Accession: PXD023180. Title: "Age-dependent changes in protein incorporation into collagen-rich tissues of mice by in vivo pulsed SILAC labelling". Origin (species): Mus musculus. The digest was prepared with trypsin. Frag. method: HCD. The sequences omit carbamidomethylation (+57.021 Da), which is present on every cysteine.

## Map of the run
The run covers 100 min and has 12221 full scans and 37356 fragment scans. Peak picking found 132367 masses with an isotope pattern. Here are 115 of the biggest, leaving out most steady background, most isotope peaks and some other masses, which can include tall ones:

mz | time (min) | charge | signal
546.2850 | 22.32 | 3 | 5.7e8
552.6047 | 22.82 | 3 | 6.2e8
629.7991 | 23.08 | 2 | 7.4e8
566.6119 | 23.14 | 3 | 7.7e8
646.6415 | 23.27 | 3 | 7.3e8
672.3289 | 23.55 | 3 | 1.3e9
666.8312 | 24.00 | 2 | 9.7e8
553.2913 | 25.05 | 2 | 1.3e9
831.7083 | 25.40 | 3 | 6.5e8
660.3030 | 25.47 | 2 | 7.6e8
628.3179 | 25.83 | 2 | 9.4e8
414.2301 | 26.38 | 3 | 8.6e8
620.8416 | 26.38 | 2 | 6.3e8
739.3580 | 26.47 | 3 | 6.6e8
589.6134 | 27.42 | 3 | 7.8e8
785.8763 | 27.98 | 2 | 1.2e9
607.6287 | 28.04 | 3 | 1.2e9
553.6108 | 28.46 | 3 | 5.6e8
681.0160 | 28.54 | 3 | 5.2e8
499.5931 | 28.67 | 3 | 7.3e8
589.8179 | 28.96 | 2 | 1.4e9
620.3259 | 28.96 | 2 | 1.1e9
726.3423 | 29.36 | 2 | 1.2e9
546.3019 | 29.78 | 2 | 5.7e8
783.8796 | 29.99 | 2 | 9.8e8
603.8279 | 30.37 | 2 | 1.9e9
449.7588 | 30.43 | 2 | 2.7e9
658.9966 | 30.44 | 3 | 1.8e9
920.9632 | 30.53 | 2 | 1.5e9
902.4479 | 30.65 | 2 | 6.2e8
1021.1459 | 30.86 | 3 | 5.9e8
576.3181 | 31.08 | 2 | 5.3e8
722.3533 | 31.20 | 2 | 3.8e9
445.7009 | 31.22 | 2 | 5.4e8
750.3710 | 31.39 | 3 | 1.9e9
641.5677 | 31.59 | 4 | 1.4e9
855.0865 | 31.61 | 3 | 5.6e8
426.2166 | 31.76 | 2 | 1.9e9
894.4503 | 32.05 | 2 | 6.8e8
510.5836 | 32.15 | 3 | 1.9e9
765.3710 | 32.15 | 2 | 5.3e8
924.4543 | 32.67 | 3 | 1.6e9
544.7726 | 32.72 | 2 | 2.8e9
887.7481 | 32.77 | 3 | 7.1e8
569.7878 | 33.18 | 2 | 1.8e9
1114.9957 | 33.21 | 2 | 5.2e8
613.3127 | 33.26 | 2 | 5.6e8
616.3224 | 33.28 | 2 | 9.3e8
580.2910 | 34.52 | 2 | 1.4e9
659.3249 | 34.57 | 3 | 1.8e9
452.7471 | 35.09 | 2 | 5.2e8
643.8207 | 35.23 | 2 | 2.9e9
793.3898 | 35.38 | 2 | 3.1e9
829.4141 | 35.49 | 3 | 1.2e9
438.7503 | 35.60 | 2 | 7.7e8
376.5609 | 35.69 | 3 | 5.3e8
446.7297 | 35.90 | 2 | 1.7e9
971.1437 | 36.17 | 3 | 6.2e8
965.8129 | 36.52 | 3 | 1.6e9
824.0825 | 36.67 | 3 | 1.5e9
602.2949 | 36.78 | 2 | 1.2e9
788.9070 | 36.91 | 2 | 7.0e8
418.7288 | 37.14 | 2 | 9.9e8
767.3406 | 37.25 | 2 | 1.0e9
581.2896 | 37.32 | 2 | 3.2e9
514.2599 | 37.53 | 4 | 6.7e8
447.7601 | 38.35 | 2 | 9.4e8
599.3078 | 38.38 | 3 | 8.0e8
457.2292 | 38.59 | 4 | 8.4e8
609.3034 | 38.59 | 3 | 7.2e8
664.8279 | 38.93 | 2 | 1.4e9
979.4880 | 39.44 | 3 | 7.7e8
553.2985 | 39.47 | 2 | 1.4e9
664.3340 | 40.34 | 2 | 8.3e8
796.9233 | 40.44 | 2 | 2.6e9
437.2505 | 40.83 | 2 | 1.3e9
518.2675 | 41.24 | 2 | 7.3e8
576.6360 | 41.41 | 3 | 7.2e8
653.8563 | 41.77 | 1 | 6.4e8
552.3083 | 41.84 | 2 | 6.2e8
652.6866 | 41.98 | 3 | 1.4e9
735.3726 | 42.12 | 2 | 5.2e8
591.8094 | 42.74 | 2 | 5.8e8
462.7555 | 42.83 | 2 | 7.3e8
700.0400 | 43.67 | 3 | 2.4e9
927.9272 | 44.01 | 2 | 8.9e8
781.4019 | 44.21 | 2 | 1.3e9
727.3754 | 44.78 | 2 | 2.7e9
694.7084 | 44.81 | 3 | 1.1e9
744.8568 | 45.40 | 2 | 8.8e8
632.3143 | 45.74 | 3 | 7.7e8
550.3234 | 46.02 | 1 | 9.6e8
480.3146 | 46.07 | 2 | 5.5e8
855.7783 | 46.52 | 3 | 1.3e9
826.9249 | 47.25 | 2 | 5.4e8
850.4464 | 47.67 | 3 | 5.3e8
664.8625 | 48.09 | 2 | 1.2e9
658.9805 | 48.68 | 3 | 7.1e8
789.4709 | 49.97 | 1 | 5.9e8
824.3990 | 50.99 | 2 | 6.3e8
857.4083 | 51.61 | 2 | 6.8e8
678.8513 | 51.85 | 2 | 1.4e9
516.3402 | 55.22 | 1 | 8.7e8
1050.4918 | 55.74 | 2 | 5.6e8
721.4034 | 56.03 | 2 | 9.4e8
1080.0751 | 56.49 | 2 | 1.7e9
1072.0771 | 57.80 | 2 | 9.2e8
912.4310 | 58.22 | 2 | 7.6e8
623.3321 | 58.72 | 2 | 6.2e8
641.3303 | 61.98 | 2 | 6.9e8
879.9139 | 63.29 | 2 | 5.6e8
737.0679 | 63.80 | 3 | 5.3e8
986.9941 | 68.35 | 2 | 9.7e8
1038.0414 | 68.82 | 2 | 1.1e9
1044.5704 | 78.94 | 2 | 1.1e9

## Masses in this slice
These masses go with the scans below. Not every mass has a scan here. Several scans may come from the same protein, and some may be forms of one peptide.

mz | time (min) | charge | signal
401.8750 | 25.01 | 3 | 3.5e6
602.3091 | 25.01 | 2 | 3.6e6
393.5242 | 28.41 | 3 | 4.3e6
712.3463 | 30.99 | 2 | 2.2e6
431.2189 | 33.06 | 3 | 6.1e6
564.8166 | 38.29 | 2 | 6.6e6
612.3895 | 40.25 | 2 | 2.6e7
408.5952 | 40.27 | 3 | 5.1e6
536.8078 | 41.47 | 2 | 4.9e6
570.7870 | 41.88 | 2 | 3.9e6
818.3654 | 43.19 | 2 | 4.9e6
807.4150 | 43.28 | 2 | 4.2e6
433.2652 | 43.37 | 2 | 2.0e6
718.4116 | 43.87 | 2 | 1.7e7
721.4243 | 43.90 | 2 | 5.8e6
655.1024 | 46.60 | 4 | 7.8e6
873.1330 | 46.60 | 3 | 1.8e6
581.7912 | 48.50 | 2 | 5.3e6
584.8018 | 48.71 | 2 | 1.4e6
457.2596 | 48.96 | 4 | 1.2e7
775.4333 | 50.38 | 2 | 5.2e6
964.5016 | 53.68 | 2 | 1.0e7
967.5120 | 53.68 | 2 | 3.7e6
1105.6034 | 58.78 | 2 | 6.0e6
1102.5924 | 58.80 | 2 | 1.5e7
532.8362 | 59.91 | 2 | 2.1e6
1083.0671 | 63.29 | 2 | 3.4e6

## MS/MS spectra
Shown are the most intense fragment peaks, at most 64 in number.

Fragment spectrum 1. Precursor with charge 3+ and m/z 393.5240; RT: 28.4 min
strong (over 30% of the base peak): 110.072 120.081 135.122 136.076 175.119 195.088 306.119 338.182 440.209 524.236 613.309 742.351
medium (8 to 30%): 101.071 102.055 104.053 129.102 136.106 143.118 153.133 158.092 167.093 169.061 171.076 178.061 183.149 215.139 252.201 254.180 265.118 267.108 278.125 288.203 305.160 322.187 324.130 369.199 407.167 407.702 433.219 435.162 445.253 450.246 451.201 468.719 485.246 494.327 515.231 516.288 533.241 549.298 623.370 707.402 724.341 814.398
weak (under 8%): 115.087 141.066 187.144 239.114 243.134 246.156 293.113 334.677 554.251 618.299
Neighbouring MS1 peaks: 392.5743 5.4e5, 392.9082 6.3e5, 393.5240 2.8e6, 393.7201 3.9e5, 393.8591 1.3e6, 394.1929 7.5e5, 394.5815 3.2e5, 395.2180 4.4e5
Assigned peaks:
175.119 → y(1) +R
322.187 → y(2) +F
450.246 → y(3) +Q
613.309 → y(4) +Y
742.351 → y(5) +E
440.209 → y(6) 2+ +H
468.719 → y(7) 2+ +G
533.241 → y(8) 2+ +E
243.134 → b(2) +IE
158.092 → y(1)-NH3
305.160 → y(2)-NH3
433.219 → y(3)-NH3
724.341 → y(5)-H2O
524.236 → y(8)-H2O 2+
215.139 → a(2)
167.093 → int. GH-CO
195.088 → int. GH
239.114 → int. HE-CO
265.118 → int. EY-CO
267.108 → int. HE
293.113 → int. EY
306.119 → int. EGH-H2O
324.130 → int. EGH
101.071 → Imm-Q
102.055 → Imm-E
110.072 → Imm-H
120.081 → Imm-F
136.076 → Imm-Y
Candidate: IEGHEYQFR
Posterior probability: 0.99
Source protein: Titin (Ttn, A2ASS6)

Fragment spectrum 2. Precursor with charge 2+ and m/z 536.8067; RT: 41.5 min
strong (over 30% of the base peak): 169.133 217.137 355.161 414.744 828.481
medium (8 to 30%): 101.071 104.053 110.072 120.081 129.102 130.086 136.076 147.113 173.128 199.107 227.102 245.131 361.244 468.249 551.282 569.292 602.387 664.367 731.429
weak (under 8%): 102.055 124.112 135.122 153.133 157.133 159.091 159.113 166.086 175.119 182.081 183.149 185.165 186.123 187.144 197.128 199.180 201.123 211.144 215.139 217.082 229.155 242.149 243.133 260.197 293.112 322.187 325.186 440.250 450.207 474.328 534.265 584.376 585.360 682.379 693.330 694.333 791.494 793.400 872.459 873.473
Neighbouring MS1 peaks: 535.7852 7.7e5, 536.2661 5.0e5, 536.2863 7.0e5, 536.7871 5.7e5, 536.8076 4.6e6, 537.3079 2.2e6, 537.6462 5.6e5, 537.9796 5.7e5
Assigned peaks:
147.113 → y(1) +K
260.197 → y(2) +I
361.244 → y(3) +T
474.328 → y(4) +I
602.387 → y(5) +Q
731.429 → y(6) +E
828.481 → y(7) +P
414.744 → y(7) 2+
245.131 → b(2) +LM
129.102 → y(1)-H2O
130.086 → y(1)-NH3
229.155 → y(4)-NH3 2+
584.376 → y(5)-H2O
585.360 → y(5)-NH3
217.137 → a(2)
355.161 → int. PEQ
569.292 → int. PEQIT
682.379 → int. PEQITI
101.071 → Imm-Q
102.055 → Imm-E
104.053 → Imm-M
Candidate: LMPEQITIK
Posterior probability: 0.99
Source protein: Titin (Ttn, A2ASS6)

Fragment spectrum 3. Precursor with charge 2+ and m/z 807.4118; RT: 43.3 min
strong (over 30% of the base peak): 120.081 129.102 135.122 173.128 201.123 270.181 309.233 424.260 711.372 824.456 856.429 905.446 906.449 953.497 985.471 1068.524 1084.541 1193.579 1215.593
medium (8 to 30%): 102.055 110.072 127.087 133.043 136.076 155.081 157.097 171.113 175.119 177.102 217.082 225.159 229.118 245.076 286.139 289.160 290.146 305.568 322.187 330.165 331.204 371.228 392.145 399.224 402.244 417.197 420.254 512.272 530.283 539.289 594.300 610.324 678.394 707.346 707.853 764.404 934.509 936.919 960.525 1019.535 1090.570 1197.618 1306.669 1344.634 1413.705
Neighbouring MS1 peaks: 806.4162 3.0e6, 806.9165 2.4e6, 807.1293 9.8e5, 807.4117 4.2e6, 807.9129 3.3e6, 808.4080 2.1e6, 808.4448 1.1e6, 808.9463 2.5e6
Assigned peaks:
175.119 → y(1) +R
322.187 → y(2) +F
856.429 → y(7)
985.471 → y(8) +E
1084.541 → y(9) +V
1197.618 → y(10) +L
1413.705 → y(12) +TD
707.346 → y(12) 2+
201.123 → b(2) +TV
417.197 → b(4) +TD
530.283 → b(5) +L
512.272 → b(5)-H2O
173.128 → a(2)
286.139 → int. VEG
330.165 → int. TDL
399.224 → int. LVEG
102.055 → Imm-E
120.081 → Imm-F
136.076 → Imm-Y
707.853 → y(12) 2+ M+1
Candidate: TVTDLVEGGKYEFR
Posterior probability: 0.99
Source protein: Titin (Ttn, A2ASS6)

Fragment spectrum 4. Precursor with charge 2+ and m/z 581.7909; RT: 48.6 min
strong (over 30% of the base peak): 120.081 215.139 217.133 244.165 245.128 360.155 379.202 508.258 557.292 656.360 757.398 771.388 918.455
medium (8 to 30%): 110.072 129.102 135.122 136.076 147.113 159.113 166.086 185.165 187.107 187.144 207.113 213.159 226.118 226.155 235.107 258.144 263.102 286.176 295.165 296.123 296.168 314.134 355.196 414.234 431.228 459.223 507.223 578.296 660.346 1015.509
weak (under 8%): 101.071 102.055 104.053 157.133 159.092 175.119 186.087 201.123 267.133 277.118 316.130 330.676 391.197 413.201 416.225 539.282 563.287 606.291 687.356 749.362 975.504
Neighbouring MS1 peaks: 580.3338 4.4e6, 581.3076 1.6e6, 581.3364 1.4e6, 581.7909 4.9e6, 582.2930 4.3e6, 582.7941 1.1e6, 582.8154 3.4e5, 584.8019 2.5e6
Assigned peaks:
147.113 → y(1) +K
244.165 → y(2) +P
557.292 → y(5) +PSE
656.360 → y(6) +V
771.388 → y(7) +D
918.455 → y(8) +F
1015.509 → y(9) +P
508.258 → y(9) 2+
245.128 → b(2) +FP
507.223 → b(4) +FD
606.291 → b(5) +V
129.102 → y(1)-H2O
226.155 → y(2)-H2O
355.196 → y(3)-H2O
539.282 → y(5)-H2O
217.133 → a(2)
578.296 → a(5)
235.107 → int. FD-CO
263.102 → int. FD
296.123 → int. PSE-H2O
314.134 → int. PSE
360.155 → int. PFD
413.201 → int. VPSE
459.223 → int. PFDV
102.055 → Imm-E
120.081 → Imm-F
Candidate: FPFDVPSEPK
Posterior probability: 0.99
Source protein: Titin (Ttn, A2ASS6)

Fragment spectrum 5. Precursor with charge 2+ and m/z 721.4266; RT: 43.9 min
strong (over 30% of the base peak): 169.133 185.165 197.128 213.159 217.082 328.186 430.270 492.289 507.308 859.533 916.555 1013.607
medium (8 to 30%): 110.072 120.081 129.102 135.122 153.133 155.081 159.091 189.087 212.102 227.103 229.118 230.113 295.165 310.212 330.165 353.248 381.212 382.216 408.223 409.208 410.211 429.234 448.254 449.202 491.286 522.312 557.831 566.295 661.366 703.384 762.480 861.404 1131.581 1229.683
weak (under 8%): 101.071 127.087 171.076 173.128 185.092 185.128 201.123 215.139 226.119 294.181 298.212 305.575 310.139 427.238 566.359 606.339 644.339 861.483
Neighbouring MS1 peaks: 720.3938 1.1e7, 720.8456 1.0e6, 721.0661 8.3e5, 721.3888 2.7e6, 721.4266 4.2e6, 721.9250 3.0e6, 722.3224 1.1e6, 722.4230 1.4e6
Assigned peaks:
153.133 → y(1) +K(+6)
353.248 → y(3) +TV
566.359 → y(5) +NV
762.480 → y(7) +PV
859.533 → y(8) +P
430.270 → y(8) 2+
916.555 → y(9) +G
1013.607 → y(10) +P
507.308 → y(10) 2+
557.831 → y(11) 2+ +T
1229.683 → y(12) +D
213.159 → b(2) +VL
328.186 → b(3) +D
429.234 → b(4) +T
135.122 → y(1)-H2O
606.339 → y(12)-H2O 2+
185.165 → a(2)
127.087 → int. PG-CO
155.081 → int. PG
169.133 → int. PV-CO
173.128 → int. VT-CO
189.087 → int. DT-CO
197.128 → int. PV
201.123 → int. VT
217.082 → int. DT
229.118 → int. LD
294.181 → int. PPV
330.165 → int. LDT
408.223 → int. PPVN
448.254 → int. PGPPV
Candidate: VLDTPGPPVNVTVK(+6)
Posterior probability: 0.90
Source protein: Titin (Ttn, A2ASS6)

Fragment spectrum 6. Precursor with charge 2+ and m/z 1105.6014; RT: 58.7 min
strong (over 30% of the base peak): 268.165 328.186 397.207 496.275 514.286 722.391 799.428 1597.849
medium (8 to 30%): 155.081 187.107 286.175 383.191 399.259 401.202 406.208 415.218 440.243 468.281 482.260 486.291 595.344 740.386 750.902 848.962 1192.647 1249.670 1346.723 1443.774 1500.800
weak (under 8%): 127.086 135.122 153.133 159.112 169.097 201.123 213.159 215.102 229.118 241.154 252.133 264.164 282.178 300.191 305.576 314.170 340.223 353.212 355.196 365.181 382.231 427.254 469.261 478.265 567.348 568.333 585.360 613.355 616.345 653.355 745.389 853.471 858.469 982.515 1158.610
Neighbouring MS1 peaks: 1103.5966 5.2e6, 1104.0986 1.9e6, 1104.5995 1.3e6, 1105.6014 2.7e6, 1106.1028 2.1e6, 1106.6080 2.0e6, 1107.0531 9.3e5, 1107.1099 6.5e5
Assigned peaks:
153.133 → y(1) +K(+6)
282.178 → y(2) +E
353.212 → y(3) +A
440.243 → y(4) +S
653.355 → y(6) +NV
740.386 → y(7) +S
853.471 → y(8) +I
982.515 → y(9) +E
1192.647 → y(11) +PI
1249.670 → y(12) +G
1346.723 → y(13) +P
1443.774 → y(14) +P
722.391 → y(14) 2+
1500.800 → y(15) +G
750.902 → y(15) 2+
1597.849 → y(16) +P
799.428 → y(16) 2+
848.962 → y(17) 2+ +V
187.107 → b(2) +VS
286.175 → b(3) +V
399.259 → b(4) +L
514.286 → b(5) +D
613.355 → b(6) +V
135.122 → y(1)-H2O
264.164 → y(2)-H2O
169.097 → b(2)-H2O
268.165 → b(3)-H2O
496.275 → b(5)-H2O
595.344 → b(6)-H2O
159.112 → a(2)
486.291 → a(5)
585.360 → a(6)
127.086 → int. PG-CO
155.081 → int. PG
201.123 → int. IS
213.159 → int. VL
215.102 → int. DV
229.118 → int. LD
252.133 → int. PGP
300.191 → int. SVL
328.186 → int. VLD
397.207 → int. GPIE
406.208 → int. PGPPG
415.218 → int. SVLD
427.254 → int. VLDV
Candidate: VSVLDVPGPPGPIEISNVSAEK(+6)
Posterior probability: 0.99
Source protein: Titin (Ttn, A2ASS6)

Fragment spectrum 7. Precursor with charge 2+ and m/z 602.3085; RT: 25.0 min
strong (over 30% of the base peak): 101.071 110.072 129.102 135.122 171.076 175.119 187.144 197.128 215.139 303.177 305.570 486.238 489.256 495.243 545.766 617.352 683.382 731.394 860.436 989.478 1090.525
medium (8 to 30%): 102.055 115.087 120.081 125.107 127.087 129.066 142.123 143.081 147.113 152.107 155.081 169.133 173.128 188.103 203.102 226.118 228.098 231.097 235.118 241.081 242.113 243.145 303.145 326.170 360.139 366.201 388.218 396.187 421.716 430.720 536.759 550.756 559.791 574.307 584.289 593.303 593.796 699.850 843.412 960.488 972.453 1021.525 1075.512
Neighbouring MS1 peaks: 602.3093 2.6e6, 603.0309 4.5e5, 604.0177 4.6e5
Assigned peaks:
175.119 → y(1) +R
303.177 → y(2) +Q
489.256 → y(3) +W
617.352 → y(4) +K
731.394 → y(5) +N
366.201 → y(5) 2+
860.436 → y(6) +E
430.720 → y(6) 2+
989.478 → y(7) +E
495.243 → y(7) 2+
1090.525 → y(8) +T
545.766 → y(8) 2+
215.139 → b(2) +LT
843.412 → y(6)-NH3
421.716 → y(6)-H2O 2+
972.453 → y(7)-NH3
486.238 → y(7)-H2O 2+
536.759 → y(8)-H2O 2+
197.128 → b(2)-H2O
326.170 → b(3)-H2O
187.144 → a(2)
593.303 → precursor-H2O 2+
593.796 → precursor-NH3 2+
203.102 → int. TE-CO
231.097 → int. TE
243.145 → int. NK
360.139 → int. TEE
101.071 → Imm-Q
102.055 → Imm-E
Candidate: LTEENKWQR
Posterior probability: 0.99
Source protein: Titin (Ttn, A2ASS6)

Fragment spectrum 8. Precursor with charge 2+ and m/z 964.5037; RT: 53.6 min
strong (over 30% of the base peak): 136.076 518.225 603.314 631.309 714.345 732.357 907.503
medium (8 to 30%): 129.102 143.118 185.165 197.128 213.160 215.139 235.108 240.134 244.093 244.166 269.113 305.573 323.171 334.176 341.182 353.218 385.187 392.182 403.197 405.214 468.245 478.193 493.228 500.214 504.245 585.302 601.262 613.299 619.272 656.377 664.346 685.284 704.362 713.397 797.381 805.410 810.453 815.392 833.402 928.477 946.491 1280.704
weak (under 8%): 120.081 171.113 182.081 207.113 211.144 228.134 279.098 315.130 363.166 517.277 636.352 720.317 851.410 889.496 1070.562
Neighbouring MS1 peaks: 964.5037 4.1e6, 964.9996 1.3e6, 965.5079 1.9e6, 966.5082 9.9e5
Assigned peaks:
244.166 → y(2) +PK
656.377 → y(6)
713.397 → y(7) +G
810.453 → y(8) +P
907.503 → y(9) +P
1070.562 → y(10) +Y
1280.704 → y(12) +PL
171.113 → b(2) +AV
334.176 → b(3) +Y
405.214 → b(4) +A
129.102 → y(1)-H2O
143.118 → a(2)
315.130 → int. AQD
323.171 → int. GPPA
363.166 → int. YAQ
478.193 → int. YAQD
517.277 → int. PPGPPA
120.081 → Imm-F
136.076 → Imm-Y
Candidate: AVYAQDPLYPPGPPAFPK
Posterior probability: 0.99
Source protein: Titin (Ttn, A2ASS6)

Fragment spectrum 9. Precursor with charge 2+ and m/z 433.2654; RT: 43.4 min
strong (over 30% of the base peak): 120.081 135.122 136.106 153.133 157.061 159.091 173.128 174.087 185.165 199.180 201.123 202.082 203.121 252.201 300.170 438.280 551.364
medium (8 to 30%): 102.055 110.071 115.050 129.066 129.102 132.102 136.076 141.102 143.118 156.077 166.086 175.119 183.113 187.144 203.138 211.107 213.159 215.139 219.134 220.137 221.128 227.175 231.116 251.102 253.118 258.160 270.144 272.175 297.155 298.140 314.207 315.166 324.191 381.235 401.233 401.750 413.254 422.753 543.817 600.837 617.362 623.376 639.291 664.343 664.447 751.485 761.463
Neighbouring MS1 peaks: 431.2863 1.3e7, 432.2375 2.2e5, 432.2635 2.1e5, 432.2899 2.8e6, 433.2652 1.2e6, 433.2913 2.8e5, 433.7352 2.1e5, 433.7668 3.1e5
Assigned peaks:
153.133 → y(1) +K(+6)
252.201 → y(2) +V
438.280 → y(3) +W
551.364 → y(4) +L
664.447 → y(5) +L
751.485 → y(6) +S
202.082 → b(2) +NS
315.166 → b(3) +L
135.122 → y(1)-H2O
136.106 → y(1)-NH3
297.155 → b(3)-H2O
298.140 → b(3)-NH3
174.087 → a(2)
314.207 → int. SLL
413.254 → int. LLW
159.091 → Imm-W
Candidate: NSLLWVK(+6)
Posterior probability: 0.50
Competing matches: NSILWVK(+6) (0.50)
Source protein: Titin (Ttn, A2ASS6) (or a close relative)

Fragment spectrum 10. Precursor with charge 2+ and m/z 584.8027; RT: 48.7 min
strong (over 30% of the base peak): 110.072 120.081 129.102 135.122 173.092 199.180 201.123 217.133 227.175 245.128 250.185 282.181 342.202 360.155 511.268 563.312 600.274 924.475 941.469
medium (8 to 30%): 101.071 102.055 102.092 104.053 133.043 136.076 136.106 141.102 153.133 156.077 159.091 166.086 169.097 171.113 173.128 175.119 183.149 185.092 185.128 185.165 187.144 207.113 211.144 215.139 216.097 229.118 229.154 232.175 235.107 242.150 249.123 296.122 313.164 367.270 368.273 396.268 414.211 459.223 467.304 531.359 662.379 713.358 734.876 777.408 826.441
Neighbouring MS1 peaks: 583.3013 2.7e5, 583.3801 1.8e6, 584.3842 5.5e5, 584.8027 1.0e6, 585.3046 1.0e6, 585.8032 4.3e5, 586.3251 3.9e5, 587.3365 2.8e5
Against scan 4, this peptide measures about 6.02 Da heavier. The peaks in common include that scan's b(2). Shifted by that mass: that scan's y(1) to 153.133, y(2) to 250.185, y(5) to 563.312, y(6) to 662.379, y(7) to 777.408.
Assigned peaks:
153.133 → y(1) +K(+6)
250.185 → y(2) +P
563.312 → y(5) +PSE
662.379 → y(6) +V
777.408 → y(7) +D
924.475 → y(8) +F
511.268 → y(9) 2+ +P
245.128 → b(2) +FP
135.122 → y(1)-H2O
136.106 → y(1)-NH3
232.175 → y(2)-H2O
217.133 → a(2)
360.155 → int. PFD
459.223 → int. PFDV
102.055 → Imm-E
120.081 → Imm-F
Candidate: FPFDVPSEPK(+6)
Posterior probability: 0.99
Source protein: Titin (Ttn, A2ASS6)

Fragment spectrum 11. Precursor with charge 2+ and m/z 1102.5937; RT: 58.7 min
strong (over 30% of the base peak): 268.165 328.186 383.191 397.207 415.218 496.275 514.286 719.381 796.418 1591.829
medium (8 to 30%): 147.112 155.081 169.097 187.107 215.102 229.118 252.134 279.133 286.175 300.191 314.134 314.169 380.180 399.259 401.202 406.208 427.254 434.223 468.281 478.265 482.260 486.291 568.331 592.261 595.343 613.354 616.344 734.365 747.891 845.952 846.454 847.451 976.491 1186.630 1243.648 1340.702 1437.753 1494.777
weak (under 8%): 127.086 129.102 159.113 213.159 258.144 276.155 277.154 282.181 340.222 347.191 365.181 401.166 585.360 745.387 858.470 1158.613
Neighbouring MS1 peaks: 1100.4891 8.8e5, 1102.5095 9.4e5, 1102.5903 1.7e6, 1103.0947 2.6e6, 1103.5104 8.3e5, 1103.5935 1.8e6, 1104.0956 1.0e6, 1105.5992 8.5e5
Compared with scan 6, the neutral mass is about 6.02 Da lighter. Recurring here: that scan's b(2), b(3), b(4), b(5) and b(6). Moved by the same mass: scan 6's y(1) to 147.112, y(2) to 276.155, y(3) to 347.191, y(4) to 434.223, y(7) to 734.365.
Assigned peaks:
147.112 → y(1) +K
276.155 → y(2) +E
347.191 → y(3) +A
434.223 → y(4) +S
734.365 → y(7) +SNV
847.451 → y(8) +I
976.491 → y(9) +E
1186.630 → y(11) +PI
1243.648 → y(12) +G
1340.702 → y(13) +P
1437.753 → y(14) +P
719.381 → y(14) 2+
1494.777 → y(15) +G
747.891 → y(15) 2+
1591.829 → y(16) +P
796.418 → y(16) 2+
845.952 → y(17) 2+ +V
187.107 → b(2) +VS
286.175 → b(3) +V
399.259 → b(4) +L
514.286 → b(5) +D
613.354 → b(6) +V
129.102 → y(1)-H2O
258.144 → y(2)-H2O
169.097 → b(2)-H2O
268.165 → b(3)-H2O
496.275 → b(5)-H2O
595.343 → b(6)-H2O
159.113 → a(2)
486.291 → a(5)
585.360 → a(6)
127.086 → int. PG-CO
155.081 → int. PG
213.159 → int. VL
215.102 → int. DV
229.118 → int. LD
252.134 → int. PGP
282.181 → int. SVL-H2O
300.191 → int. SVL
328.186 → int. VLD
397.207 → int. GPIE
406.208 → int. PGPPG
415.218 → int. SVLD
427.254 → int. VLDV
846.454 → y(17) 2+ M+1
Candidate: VSVLDVPGPPGPIEISNVSAEK
Posterior probability: 0.99
Source protein: Titin (Ttn, A2ASS6)

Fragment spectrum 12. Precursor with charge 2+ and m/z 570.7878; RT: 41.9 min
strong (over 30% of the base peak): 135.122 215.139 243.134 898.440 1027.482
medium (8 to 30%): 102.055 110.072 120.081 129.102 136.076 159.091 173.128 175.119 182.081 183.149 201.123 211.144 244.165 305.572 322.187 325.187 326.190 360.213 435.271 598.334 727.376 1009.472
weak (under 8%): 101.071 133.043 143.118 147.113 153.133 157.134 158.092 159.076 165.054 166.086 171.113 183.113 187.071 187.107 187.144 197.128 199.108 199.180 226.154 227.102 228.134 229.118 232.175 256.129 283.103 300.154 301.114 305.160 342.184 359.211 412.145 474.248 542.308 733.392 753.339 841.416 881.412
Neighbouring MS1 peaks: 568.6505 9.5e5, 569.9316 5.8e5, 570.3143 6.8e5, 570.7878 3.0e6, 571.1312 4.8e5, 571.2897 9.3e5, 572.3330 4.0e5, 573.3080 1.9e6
Assigned peaks:
175.119 → y(1) +R
322.187 → y(2) +F
435.271 → y(3) +I
598.334 → y(4) +Y
727.376 → y(5) +E
841.416 → y(6) +N
898.440 → y(7) +G
1027.482 → y(8) +E
243.134 → b(2) +IE
300.154 → b(3) +G
158.092 → y(1)-NH3
305.160 → y(2)-NH3
881.412 → y(7)-NH3
1009.472 → y(8)-H2O
215.139 → a(2)
159.076 → int. EG-CO
187.071 → int. EG
283.103 → int. EGN-H2O
301.114 → int. EGN
102.055 → Imm-E
120.081 → Imm-F
136.076 → Imm-Y
Candidate: IEGNEYIFR
Posterior probability: 0.50
Competing matches: LEGNEYIFR (0.50)
Source protein: Titin (Ttn, A2ASS6)

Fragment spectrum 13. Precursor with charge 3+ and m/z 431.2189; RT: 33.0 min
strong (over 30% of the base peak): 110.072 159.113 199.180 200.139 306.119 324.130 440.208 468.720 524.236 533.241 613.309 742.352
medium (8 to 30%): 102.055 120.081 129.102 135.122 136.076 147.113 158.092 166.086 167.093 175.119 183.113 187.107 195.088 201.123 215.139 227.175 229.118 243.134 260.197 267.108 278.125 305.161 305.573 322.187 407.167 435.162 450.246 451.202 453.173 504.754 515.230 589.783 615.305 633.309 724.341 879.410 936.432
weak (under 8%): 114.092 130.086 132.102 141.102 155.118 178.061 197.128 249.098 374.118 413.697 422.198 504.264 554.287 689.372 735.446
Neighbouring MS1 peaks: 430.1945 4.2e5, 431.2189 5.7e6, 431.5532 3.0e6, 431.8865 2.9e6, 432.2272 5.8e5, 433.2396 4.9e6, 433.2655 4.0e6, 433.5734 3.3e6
Relative to scan 1, the neutral mass is about 113.08 Da heavier. Shared peaks include scan 1's y(1), y(2), y(3), y(4), y(5), y(6) 2+, y(7) 2+ and y(8) 2+.
Assigned peaks:
175.119 → y(1) +R
322.187 → y(2) +F
450.246 → y(3) +Q
613.309 → y(4) +Y
742.352 → y(5) +E
879.410 → y(6) +H
440.208 → y(6) 2+
936.432 → y(7) +G
468.720 → y(7) 2+
533.241 → y(8) 2+ +E
589.783 → y(9) 2+ +I
227.175 → b(2) +LI
158.092 → y(1)-NH3
305.161 → y(2)-NH3
724.341 → y(5)-H2O
524.236 → y(8)-H2O 2+
199.180 → a(2)
167.093 → int. GH-CO
195.088 → int. GH
215.139 → int. IE-CO
243.134 → int. IE
249.098 → int. HE-H2O
267.108 → int. HE
306.119 → int. EGH-H2O
324.130 → int. EGH
453.173 → int. EGHE
102.055 → Imm-E
110.072 → Imm-H
120.081 → Imm-F
136.076 → Imm-Y
Candidate: LIEGHEYQFR
Posterior probability: 0.99
Source protein: Titin (Ttn, A2ASS6)

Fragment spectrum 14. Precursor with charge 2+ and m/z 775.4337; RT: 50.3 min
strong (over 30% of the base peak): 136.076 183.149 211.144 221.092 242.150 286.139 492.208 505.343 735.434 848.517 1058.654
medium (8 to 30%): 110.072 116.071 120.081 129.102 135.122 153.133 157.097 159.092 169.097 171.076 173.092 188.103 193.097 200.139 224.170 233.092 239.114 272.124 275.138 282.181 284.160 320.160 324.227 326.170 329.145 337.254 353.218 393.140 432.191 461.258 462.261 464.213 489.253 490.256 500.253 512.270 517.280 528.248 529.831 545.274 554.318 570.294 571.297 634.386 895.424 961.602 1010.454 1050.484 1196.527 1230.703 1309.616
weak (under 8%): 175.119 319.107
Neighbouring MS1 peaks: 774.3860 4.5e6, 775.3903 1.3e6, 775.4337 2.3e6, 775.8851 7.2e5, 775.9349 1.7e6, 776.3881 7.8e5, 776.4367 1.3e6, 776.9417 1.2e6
Assigned peaks:
153.133 → y(1) +K(+6)
224.170 → y(2) +A
337.254 → y(3) +I
505.343 → y(5) +PA
634.386 → y(6) +E
735.434 → y(7) +T
848.517 → y(8) +L
961.602 → y(9) +I
1058.654 → y(10) +P
529.831 → y(10) 2+
1230.703 → y(12) +GD
221.092 → b(2) +YG
320.160 → b(3) +V
492.208 → b(5) +GD
135.122 → y(1)-H2O
193.097 → a(2)
464.213 → a(5)
129.102 → int. GV-CO
157.097 → int. GV
169.097 → int. PA
183.149 → int. PI-CO
211.144 → int. PI
272.124 → int. VGD
282.181 → int. PAI
324.227 → int. PIL
326.170 → int. DPI
329.145 → int. GVGD
353.218 → int. PAIA
554.318 → int. PILTE
136.076 → Imm-Y
Candidate: YGVGDPILTEPAIAK(+6)
Posterior probability: 0.99
Source protein: Titin (Ttn, A2ASS6)

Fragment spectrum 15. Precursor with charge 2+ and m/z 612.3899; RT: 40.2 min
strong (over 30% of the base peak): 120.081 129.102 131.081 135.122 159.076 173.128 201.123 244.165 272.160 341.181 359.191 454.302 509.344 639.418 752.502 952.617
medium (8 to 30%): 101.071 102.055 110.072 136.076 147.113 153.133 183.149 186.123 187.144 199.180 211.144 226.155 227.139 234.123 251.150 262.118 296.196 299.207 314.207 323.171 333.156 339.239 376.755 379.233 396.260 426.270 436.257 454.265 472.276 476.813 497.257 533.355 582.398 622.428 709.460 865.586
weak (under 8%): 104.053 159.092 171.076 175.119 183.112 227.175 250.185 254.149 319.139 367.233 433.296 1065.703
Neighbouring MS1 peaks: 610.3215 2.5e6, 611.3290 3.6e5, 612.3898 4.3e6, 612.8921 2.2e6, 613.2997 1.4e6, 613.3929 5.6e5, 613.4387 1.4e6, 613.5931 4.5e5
Assigned peaks:
147.113 → y(1) +K
244.165 → y(2) +P
454.302 → y(4) +PL
582.398 → y(5) +K
639.418 → y(6) +G
752.502 → y(7) +L
376.755 → y(7) 2+
865.586 → y(8) +I
433.296 → y(8) 2+
952.617 → y(9) +S
476.813 → y(9) 2+
1065.703 → y(10) +I
533.355 → y(10) 2+
159.076 → b(2) +SA
272.160 → b(3) +I
359.191 → b(4) +S
472.276 → b(5) +I
129.102 → y(1)-H2O
226.155 → y(2)-H2O
227.139 → y(2)-NH3
339.239 → y(3)-H2O
254.149 → b(3)-H2O
341.181 → b(4)-H2O
454.265 → b(5)-H2O
131.081 → a(2)
173.128 → int. IS-CO
183.112 → int. IS-H2O
183.149 → int. PL-CO
186.123 → int. GK
199.180 → int. IL-CO
201.123 → int. IS
211.144 → int. PL
227.175 → int. IL
296.196 → int. ISI-H2O
299.207 → int. LGK
314.207 → int. ISI
396.260 → int. LGKP
Candidate: SAISILGKPLPK
Posterior probability: 0.99
Source protein: Titin (Ttn, A2ASS6)

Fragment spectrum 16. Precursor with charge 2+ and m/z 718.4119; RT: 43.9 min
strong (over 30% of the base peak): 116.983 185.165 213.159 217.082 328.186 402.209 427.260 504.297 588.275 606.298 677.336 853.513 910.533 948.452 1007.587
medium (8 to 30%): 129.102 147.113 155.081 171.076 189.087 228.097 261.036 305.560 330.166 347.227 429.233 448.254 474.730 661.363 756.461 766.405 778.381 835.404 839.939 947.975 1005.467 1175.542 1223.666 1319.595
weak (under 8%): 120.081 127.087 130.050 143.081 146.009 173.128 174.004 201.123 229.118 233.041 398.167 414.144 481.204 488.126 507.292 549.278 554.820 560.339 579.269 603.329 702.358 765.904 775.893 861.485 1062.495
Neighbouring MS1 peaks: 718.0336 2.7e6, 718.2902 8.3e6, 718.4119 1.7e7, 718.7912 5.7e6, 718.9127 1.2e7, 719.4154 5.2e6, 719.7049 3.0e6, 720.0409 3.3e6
Compared with scan 5, the neutral mass is about 6.03 Da lighter. The peaks in common include scan 5's b(2), b(3) and b(4). Shifted by that mass, divided by the ion's charge: that scan's y(3) to 347.227, y(5) to 560.339, y(7) to 756.461, y(8) to 853.513, y(8) 2+ to 427.260.
Assigned peaks:
147.113 → y(1) +K
347.227 → y(3) +TV
560.339 → y(5) +NV
756.461 → y(7) +PV
853.513 → y(8) +P
427.260 → y(8) 2+
910.533 → y(9) +G
1007.587 → y(10) +P
504.297 → y(10) 2+
554.820 → y(11) 2+ +T
1223.666 → y(12) +D
213.159 → b(2) +VL
328.186 → b(3) +D
429.233 → b(4) +T
129.102 → y(1)-H2O
603.329 → y(12)-H2O 2+
185.165 → a(2)
127.087 → int. PG-CO
155.081 → int. PG
173.128 → int. VT-CO
189.087 → int. DT-CO
201.123 → int. VT
217.082 → int. DT
229.118 → int. LD
330.166 → int. LDT
448.254 → int. PGPPV
507.292 → int. PPVNV
Candidate: VLDTPGPPVNVTVK
Posterior probability: 0.99
Source protein: Titin (Ttn, A2ASS6)

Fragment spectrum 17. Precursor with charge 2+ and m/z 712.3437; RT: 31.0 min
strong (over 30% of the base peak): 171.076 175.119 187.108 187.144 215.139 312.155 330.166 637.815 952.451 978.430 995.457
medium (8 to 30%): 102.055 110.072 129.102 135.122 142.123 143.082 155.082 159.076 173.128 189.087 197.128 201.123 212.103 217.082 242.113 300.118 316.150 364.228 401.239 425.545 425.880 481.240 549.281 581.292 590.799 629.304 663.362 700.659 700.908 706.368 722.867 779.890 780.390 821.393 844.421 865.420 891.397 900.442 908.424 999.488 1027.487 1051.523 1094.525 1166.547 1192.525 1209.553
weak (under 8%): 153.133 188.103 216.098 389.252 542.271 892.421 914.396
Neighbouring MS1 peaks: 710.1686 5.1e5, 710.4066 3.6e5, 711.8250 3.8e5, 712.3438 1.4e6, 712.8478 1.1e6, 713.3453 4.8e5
Assigned peaks:
175.119 → y(1) +R
389.252 → y(3) +TI
549.281 → y(4) +C
706.368 → y(5) +R(cit)
821.393 → y(6) +D
908.424 → y(7) +S
995.457 → y(8) +S
1094.525 → y(9) +V
1209.553 → y(10) +D
215.139 → b(2) +IT
330.166 → b(3) +D
891.397 → y(7)-NH3
978.430 → y(8)-NH3
1192.525 → y(10)-NH3
197.128 → b(2)-H2O
312.155 → b(3)-H2O
187.144 → a(2)
316.150 → int. TDV
Candidate: ITDVSSDR(cit)CTIR
Posterior probability: 0.90
Source protein: Titin (Ttn, A2ASS6)

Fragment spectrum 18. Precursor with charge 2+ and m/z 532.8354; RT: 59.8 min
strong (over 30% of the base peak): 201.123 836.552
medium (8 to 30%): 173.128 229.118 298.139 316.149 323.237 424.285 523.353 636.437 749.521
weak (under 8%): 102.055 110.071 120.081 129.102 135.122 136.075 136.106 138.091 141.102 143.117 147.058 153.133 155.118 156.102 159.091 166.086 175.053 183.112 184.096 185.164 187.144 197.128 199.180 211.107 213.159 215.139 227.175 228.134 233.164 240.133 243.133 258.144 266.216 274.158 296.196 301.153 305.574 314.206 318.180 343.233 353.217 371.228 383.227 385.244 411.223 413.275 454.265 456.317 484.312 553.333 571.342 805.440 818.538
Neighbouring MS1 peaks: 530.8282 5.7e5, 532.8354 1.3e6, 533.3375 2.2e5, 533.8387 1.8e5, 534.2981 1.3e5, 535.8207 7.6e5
Assigned peaks:
153.133 → y(1) +K(+6)
266.216 → y(2) +L
323.237 → y(3) +G
424.285 → y(4) +T
523.353 → y(5) +V
636.437 → y(6) +I
749.521 → y(7) +L
836.552 → y(8) +S
229.118 → b(2) +DL
316.149 → b(3) +S
135.122 → y(1)-H2O
136.106 → y(1)-NH3
818.538 → y(8)-H2O
211.107 → b(2)-H2O
298.139 → b(3)-H2O
411.223 → b(4)-H2O
201.123 → a(2)
185.164 → int. IV-CO
199.180 → int. LI-CO
213.159 → int. IV
227.175 → int. LI
240.133 → int. VTG-H2O
258.144 → int. VTG
296.196 → int. LSL-H2O
314.206 → int. LSL
371.228 → int. IVTG
413.275 → int. SLIV
Candidate: DLSLIVTGLK(+6)
Posterior probability: 0.99
Source protein: Titin (Ttn, A2ASS6)

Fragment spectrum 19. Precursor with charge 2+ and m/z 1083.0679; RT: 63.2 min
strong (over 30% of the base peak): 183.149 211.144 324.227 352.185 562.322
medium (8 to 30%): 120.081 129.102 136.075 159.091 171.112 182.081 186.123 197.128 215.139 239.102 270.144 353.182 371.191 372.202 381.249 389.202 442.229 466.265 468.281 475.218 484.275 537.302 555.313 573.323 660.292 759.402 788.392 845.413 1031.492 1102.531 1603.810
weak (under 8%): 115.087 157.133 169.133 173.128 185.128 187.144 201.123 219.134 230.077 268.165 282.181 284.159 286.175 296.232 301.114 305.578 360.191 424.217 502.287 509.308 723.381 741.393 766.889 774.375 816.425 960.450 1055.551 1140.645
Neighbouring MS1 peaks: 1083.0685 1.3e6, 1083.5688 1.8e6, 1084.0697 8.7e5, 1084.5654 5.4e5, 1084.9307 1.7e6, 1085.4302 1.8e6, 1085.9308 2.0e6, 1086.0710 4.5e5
Assigned peaks:
182.081 → y(1) +Y
239.102 → y(2) +G
352.185 → y(3) +I
562.322 → y(5) +PI
389.202 → b(4)
502.287 → b(5) +L
573.323 → b(6) +A
759.402 → b(7) +W
816.425 → b(8) +G
1140.645 → b(11) +KPV
766.889 → b(15) 2+
1603.810 → b(16) +A
788.392 → y(15)-NH3 2+
270.144 → b(3)-H2O
371.191 → b(4)-H2O
484.275 → b(5)-H2O
555.313 → b(6)-H2O
741.393 → b(7)-H2O
230.077 → int. DGG
268.165 → int. TLA-H2O
282.181 → int. API
286.175 → int. TLA
301.114 → int. DGGA
324.227 → int. PII
360.191 → int. PVY
372.202 → int. WGK
381.249 → int. PIIG
475.218 → int. PVYD
136.075 → Imm-Y
159.091 → Imm-W
Candidate: SSITLAWGKPVYDGGAPIIGY
Posterior probability: 0.99
Source protein: Titin (Ttn, A2ASS6)

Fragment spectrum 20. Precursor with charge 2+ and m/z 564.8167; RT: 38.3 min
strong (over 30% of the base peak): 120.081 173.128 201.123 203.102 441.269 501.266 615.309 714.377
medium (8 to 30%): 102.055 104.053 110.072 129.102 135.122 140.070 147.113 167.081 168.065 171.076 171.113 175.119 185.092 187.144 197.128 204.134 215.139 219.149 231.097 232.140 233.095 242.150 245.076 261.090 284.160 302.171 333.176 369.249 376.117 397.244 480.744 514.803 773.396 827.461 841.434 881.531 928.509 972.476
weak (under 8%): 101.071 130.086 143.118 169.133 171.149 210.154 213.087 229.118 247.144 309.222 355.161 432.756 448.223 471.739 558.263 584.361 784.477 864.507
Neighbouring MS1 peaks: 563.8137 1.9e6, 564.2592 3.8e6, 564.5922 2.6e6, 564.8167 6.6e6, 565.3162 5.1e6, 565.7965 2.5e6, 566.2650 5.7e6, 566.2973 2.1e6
Assigned peaks:
147.113 → y(1) +K
333.176 → y(3) +GE
501.266 → y(5) +PA
615.309 → y(6) +N
714.377 → y(7) +V
827.461 → y(8) +L
928.509 → y(9) +T
201.123 → b(2) +SL
302.171 → b(3) +T
129.102 → y(1)-H2O
130.086 → y(1)-NH3
284.160 → b(3)-H2O
397.244 → b(4)-H2O
173.128 → a(2)
355.161 → int. PAGE
102.055 → Imm-E
Candidate: SLTLVNPAGEK
Posterior probability: 0.99
Source protein: Titin (Ttn, A2ASS6)

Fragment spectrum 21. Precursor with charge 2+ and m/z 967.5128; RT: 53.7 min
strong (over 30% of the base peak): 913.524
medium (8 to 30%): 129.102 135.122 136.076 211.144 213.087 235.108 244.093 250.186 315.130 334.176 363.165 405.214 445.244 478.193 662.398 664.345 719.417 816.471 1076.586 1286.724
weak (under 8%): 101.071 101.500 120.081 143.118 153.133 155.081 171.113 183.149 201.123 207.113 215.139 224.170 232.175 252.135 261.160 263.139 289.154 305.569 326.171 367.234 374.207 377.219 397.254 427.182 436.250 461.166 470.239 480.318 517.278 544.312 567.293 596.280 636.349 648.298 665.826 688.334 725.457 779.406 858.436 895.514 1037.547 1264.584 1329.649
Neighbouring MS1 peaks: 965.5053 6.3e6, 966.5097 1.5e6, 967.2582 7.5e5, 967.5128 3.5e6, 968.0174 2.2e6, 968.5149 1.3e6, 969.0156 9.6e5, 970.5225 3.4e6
Against scan 8, this peptide measures about 6.02 Da heavier. The peaks in common include scan 8's b(2), b(3) and b(4). Moved by the same mass: scan 8's y(2) to 250.186, y(6) to 662.398, y(7) to 719.417, y(8) to 816.471, y(9) to 913.524.
Assigned peaks:
153.133 → y(1) +K(+6)
250.186 → y(2) +P
397.254 → y(3) +F
662.398 → y(6) +PPA
719.417 → y(7) +G
816.471 → y(8) +P
913.524 → y(9) +P
1076.586 → y(10) +Y
1286.724 → y(12) +PL
171.113 → b(2) +AV
334.176 → b(3) +Y
405.214 → b(4) +A
648.298 → b(6) +QD
858.436 → b(8) +PL
135.122 → y(1)-H2O
232.175 → y(2)-H2O
143.118 → a(2)
377.219 → a(4)
155.081 → int. PG
183.149 → int. PL-CO
207.113 → int. YA-CO
211.144 → int. PL
213.087 → int. DP
235.108 → int. YA
244.093 → int. QD
252.135 → int. PPG
263.139 → int. VY
315.130 → int. AQD
326.171 → int. DPL
363.165 → int. YAQ
374.207 → int. PLY
478.193 → int. YAQD
517.278 → int. PPGPPA
567.293 → int. PGPPAF
101.071 → Imm-Q
120.081 → Imm-F
136.076 → Imm-Y
Candidate: AVYAQDPLYPPGPPAFPK(+6)
Posterior probability: 0.99
Source protein: Titin (Ttn, A2ASS6)

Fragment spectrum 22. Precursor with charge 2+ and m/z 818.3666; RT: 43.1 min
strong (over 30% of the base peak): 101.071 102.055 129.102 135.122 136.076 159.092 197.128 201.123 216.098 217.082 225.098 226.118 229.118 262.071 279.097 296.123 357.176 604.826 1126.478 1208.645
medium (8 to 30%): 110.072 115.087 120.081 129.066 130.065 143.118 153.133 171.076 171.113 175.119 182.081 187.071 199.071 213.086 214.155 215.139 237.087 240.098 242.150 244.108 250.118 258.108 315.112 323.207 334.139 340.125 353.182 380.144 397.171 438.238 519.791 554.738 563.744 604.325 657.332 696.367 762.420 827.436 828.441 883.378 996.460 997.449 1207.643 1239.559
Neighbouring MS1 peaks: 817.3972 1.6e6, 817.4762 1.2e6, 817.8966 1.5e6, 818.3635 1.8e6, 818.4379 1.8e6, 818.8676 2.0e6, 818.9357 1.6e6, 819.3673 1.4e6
Assigned peaks:
182.081 → y(1) +Y
296.123 → y(2) +N
397.171 → y(3) +T
244.108 → b(2) +WG
997.449 → b(10)
1126.478 → b(11) +E
563.744 → b(11) 2+
1239.559 → b(12) +I
279.097 → y(2)-NH3
380.144 → y(3)-NH3
554.738 → b(11)-H2O 2+
323.207 → int. PPK
102.055 → Imm-E
136.076 → Imm-Y
159.092 → Imm-W
Candidate: WGPPKDDGGSEITNY
Posterior probability: 0.90
Source protein: Titin (Ttn, A2ASS6)

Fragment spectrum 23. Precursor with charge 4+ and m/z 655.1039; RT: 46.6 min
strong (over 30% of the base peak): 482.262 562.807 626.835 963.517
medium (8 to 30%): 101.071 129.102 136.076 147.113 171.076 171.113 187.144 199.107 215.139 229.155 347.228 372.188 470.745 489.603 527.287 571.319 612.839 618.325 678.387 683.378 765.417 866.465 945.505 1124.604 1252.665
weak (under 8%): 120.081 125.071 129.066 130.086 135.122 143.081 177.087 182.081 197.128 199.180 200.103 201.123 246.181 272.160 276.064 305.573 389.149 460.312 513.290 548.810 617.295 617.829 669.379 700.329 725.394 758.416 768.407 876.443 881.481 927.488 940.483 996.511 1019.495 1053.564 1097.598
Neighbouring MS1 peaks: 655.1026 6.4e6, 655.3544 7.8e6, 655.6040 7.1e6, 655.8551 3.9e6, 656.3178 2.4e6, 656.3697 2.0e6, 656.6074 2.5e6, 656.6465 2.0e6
Assigned peaks:
147.113 → y(1) +K
246.181 → y(2) +V
347.228 → y(3) +T
460.312 → y(4) +L
678.387 → y(6) +SM
765.417 → y(7) +S
866.465 → y(8) +T
963.517 → y(9) +P
482.262 → y(9) 2+
129.066 → b(2) +AG
372.188 → b(4) +KD
940.483 → b(9)
470.745 → b(9) 2+
1053.564 → b(10) +I
527.287 → b(10) 2+
1124.604 → b(11) +A
562.807 → b(11) 2+
1252.665 → b(12) +Q
626.835 → b(12) 2+
683.378 → b(13) 2+ +I
489.603 → b(14) 3+ +T
618.325 → b(18) 3+
129.102 → y(1)-H2O
130.086 → y(1)-NH3
229.155 → y(2)-NH3
945.505 → y(9)-H2O
120.081 → b(3)-H2O 2+
617.829 → b(12)-H2O 2+
725.394 → b(14)-NH3 2+
768.407 → b(15)-H2O 2+
101.071 → a(2)
171.113 → int. TP-CO
187.144 → int. IT-CO
197.128 → int. IT-H2O
199.107 → int. TP
200.103 → int. AQ
201.123 → int. TV
215.139 → int. IT
617.295 → int. PTSSML
Candidate: AGKDIRPSDIAQITSTPTSSMLTVK
Posterior probability: 0.99
Source protein: Titin (Ttn, A2ASS6)

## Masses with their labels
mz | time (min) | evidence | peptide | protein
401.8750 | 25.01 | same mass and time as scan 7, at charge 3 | LTEENKWQR | Ttn
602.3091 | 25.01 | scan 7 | LTEENKWQR | Ttn
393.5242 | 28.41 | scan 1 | IEGHEYQFR | Ttn
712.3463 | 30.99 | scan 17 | ITDVSSDR(cit)CTIR | Ttn
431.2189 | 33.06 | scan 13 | LIEGHEYQFR | Ttn
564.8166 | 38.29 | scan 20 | SLTLVNPAGEK | Ttn
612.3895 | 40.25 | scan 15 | SAISILGKPLPK | Ttn
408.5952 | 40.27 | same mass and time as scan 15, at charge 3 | SAISILGKPLPK | Ttn
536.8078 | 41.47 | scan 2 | LMPEQITIK | Ttn
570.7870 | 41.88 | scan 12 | IEGNEYIFR (I or L uncertain) | Ttn
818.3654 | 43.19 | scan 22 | WGPPKDDGGSEITNY | Ttn
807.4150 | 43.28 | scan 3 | TVTDLVEGGKYEFR | Ttn
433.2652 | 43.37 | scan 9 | NSLLWVK(+6) (I or L uncertain) | Ttn (or a close relative)
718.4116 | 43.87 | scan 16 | VLDTPGPPVNVTVK | Ttn
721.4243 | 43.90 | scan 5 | VLDTPGPPVNVTVK(+6) | Ttn
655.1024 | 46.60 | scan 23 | AGKDIRPSDIAQITSTPTSSMLTVK | Ttn
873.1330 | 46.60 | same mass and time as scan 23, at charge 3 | AGKDIRPSDIAQITSTPTSSMLTVK | Ttn
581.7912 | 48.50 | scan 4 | FPFDVPSEPK | Ttn
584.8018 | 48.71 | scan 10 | FPFDVPSEPK(+6) | Ttn
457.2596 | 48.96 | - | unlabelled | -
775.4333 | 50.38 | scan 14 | YGVGDPILTEPAIAK(+6) | Ttn
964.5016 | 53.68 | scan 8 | AVYAQDPLYPPGPPAFPK | Ttn
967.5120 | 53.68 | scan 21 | AVYAQDPLYPPGPPAFPK(+6) | Ttn
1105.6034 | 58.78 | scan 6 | VSVLDVPGPPGPIEISNVSAEK(+6) | Ttn
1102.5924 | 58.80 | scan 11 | VSVLDVPGPPGPIEISNVSAEK | Ttn
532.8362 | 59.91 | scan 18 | DLSLIVTGLK(+6) | Ttn
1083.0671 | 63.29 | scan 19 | SSITLAWGKPVYDGGAPIIGY | Ttn

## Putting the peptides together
- Scans 1, 2, 3, 4, 5, 6, 7, 8, 9, 10, 11, 12, 13, 14, 15, 16, 17, 18, 19, 20, 21, 22 and 23: 19 peptides of Titin (Ttn, A2ASS6). These scans cover residues 20094-20105, 20150-20158, 20300-20320, 20466-20476, 20644-20653, 20692-20700, 20876-20885, 20923-20929, 21241-21250, 21257-21271, 21368-21385, 21572-21585, 21712-21720, 21886-21900, 22123-22136, 22188-22199, 22205-22229 and 22256-22277 of its 35213 residues. 1 of the peptides could also come from a close relative.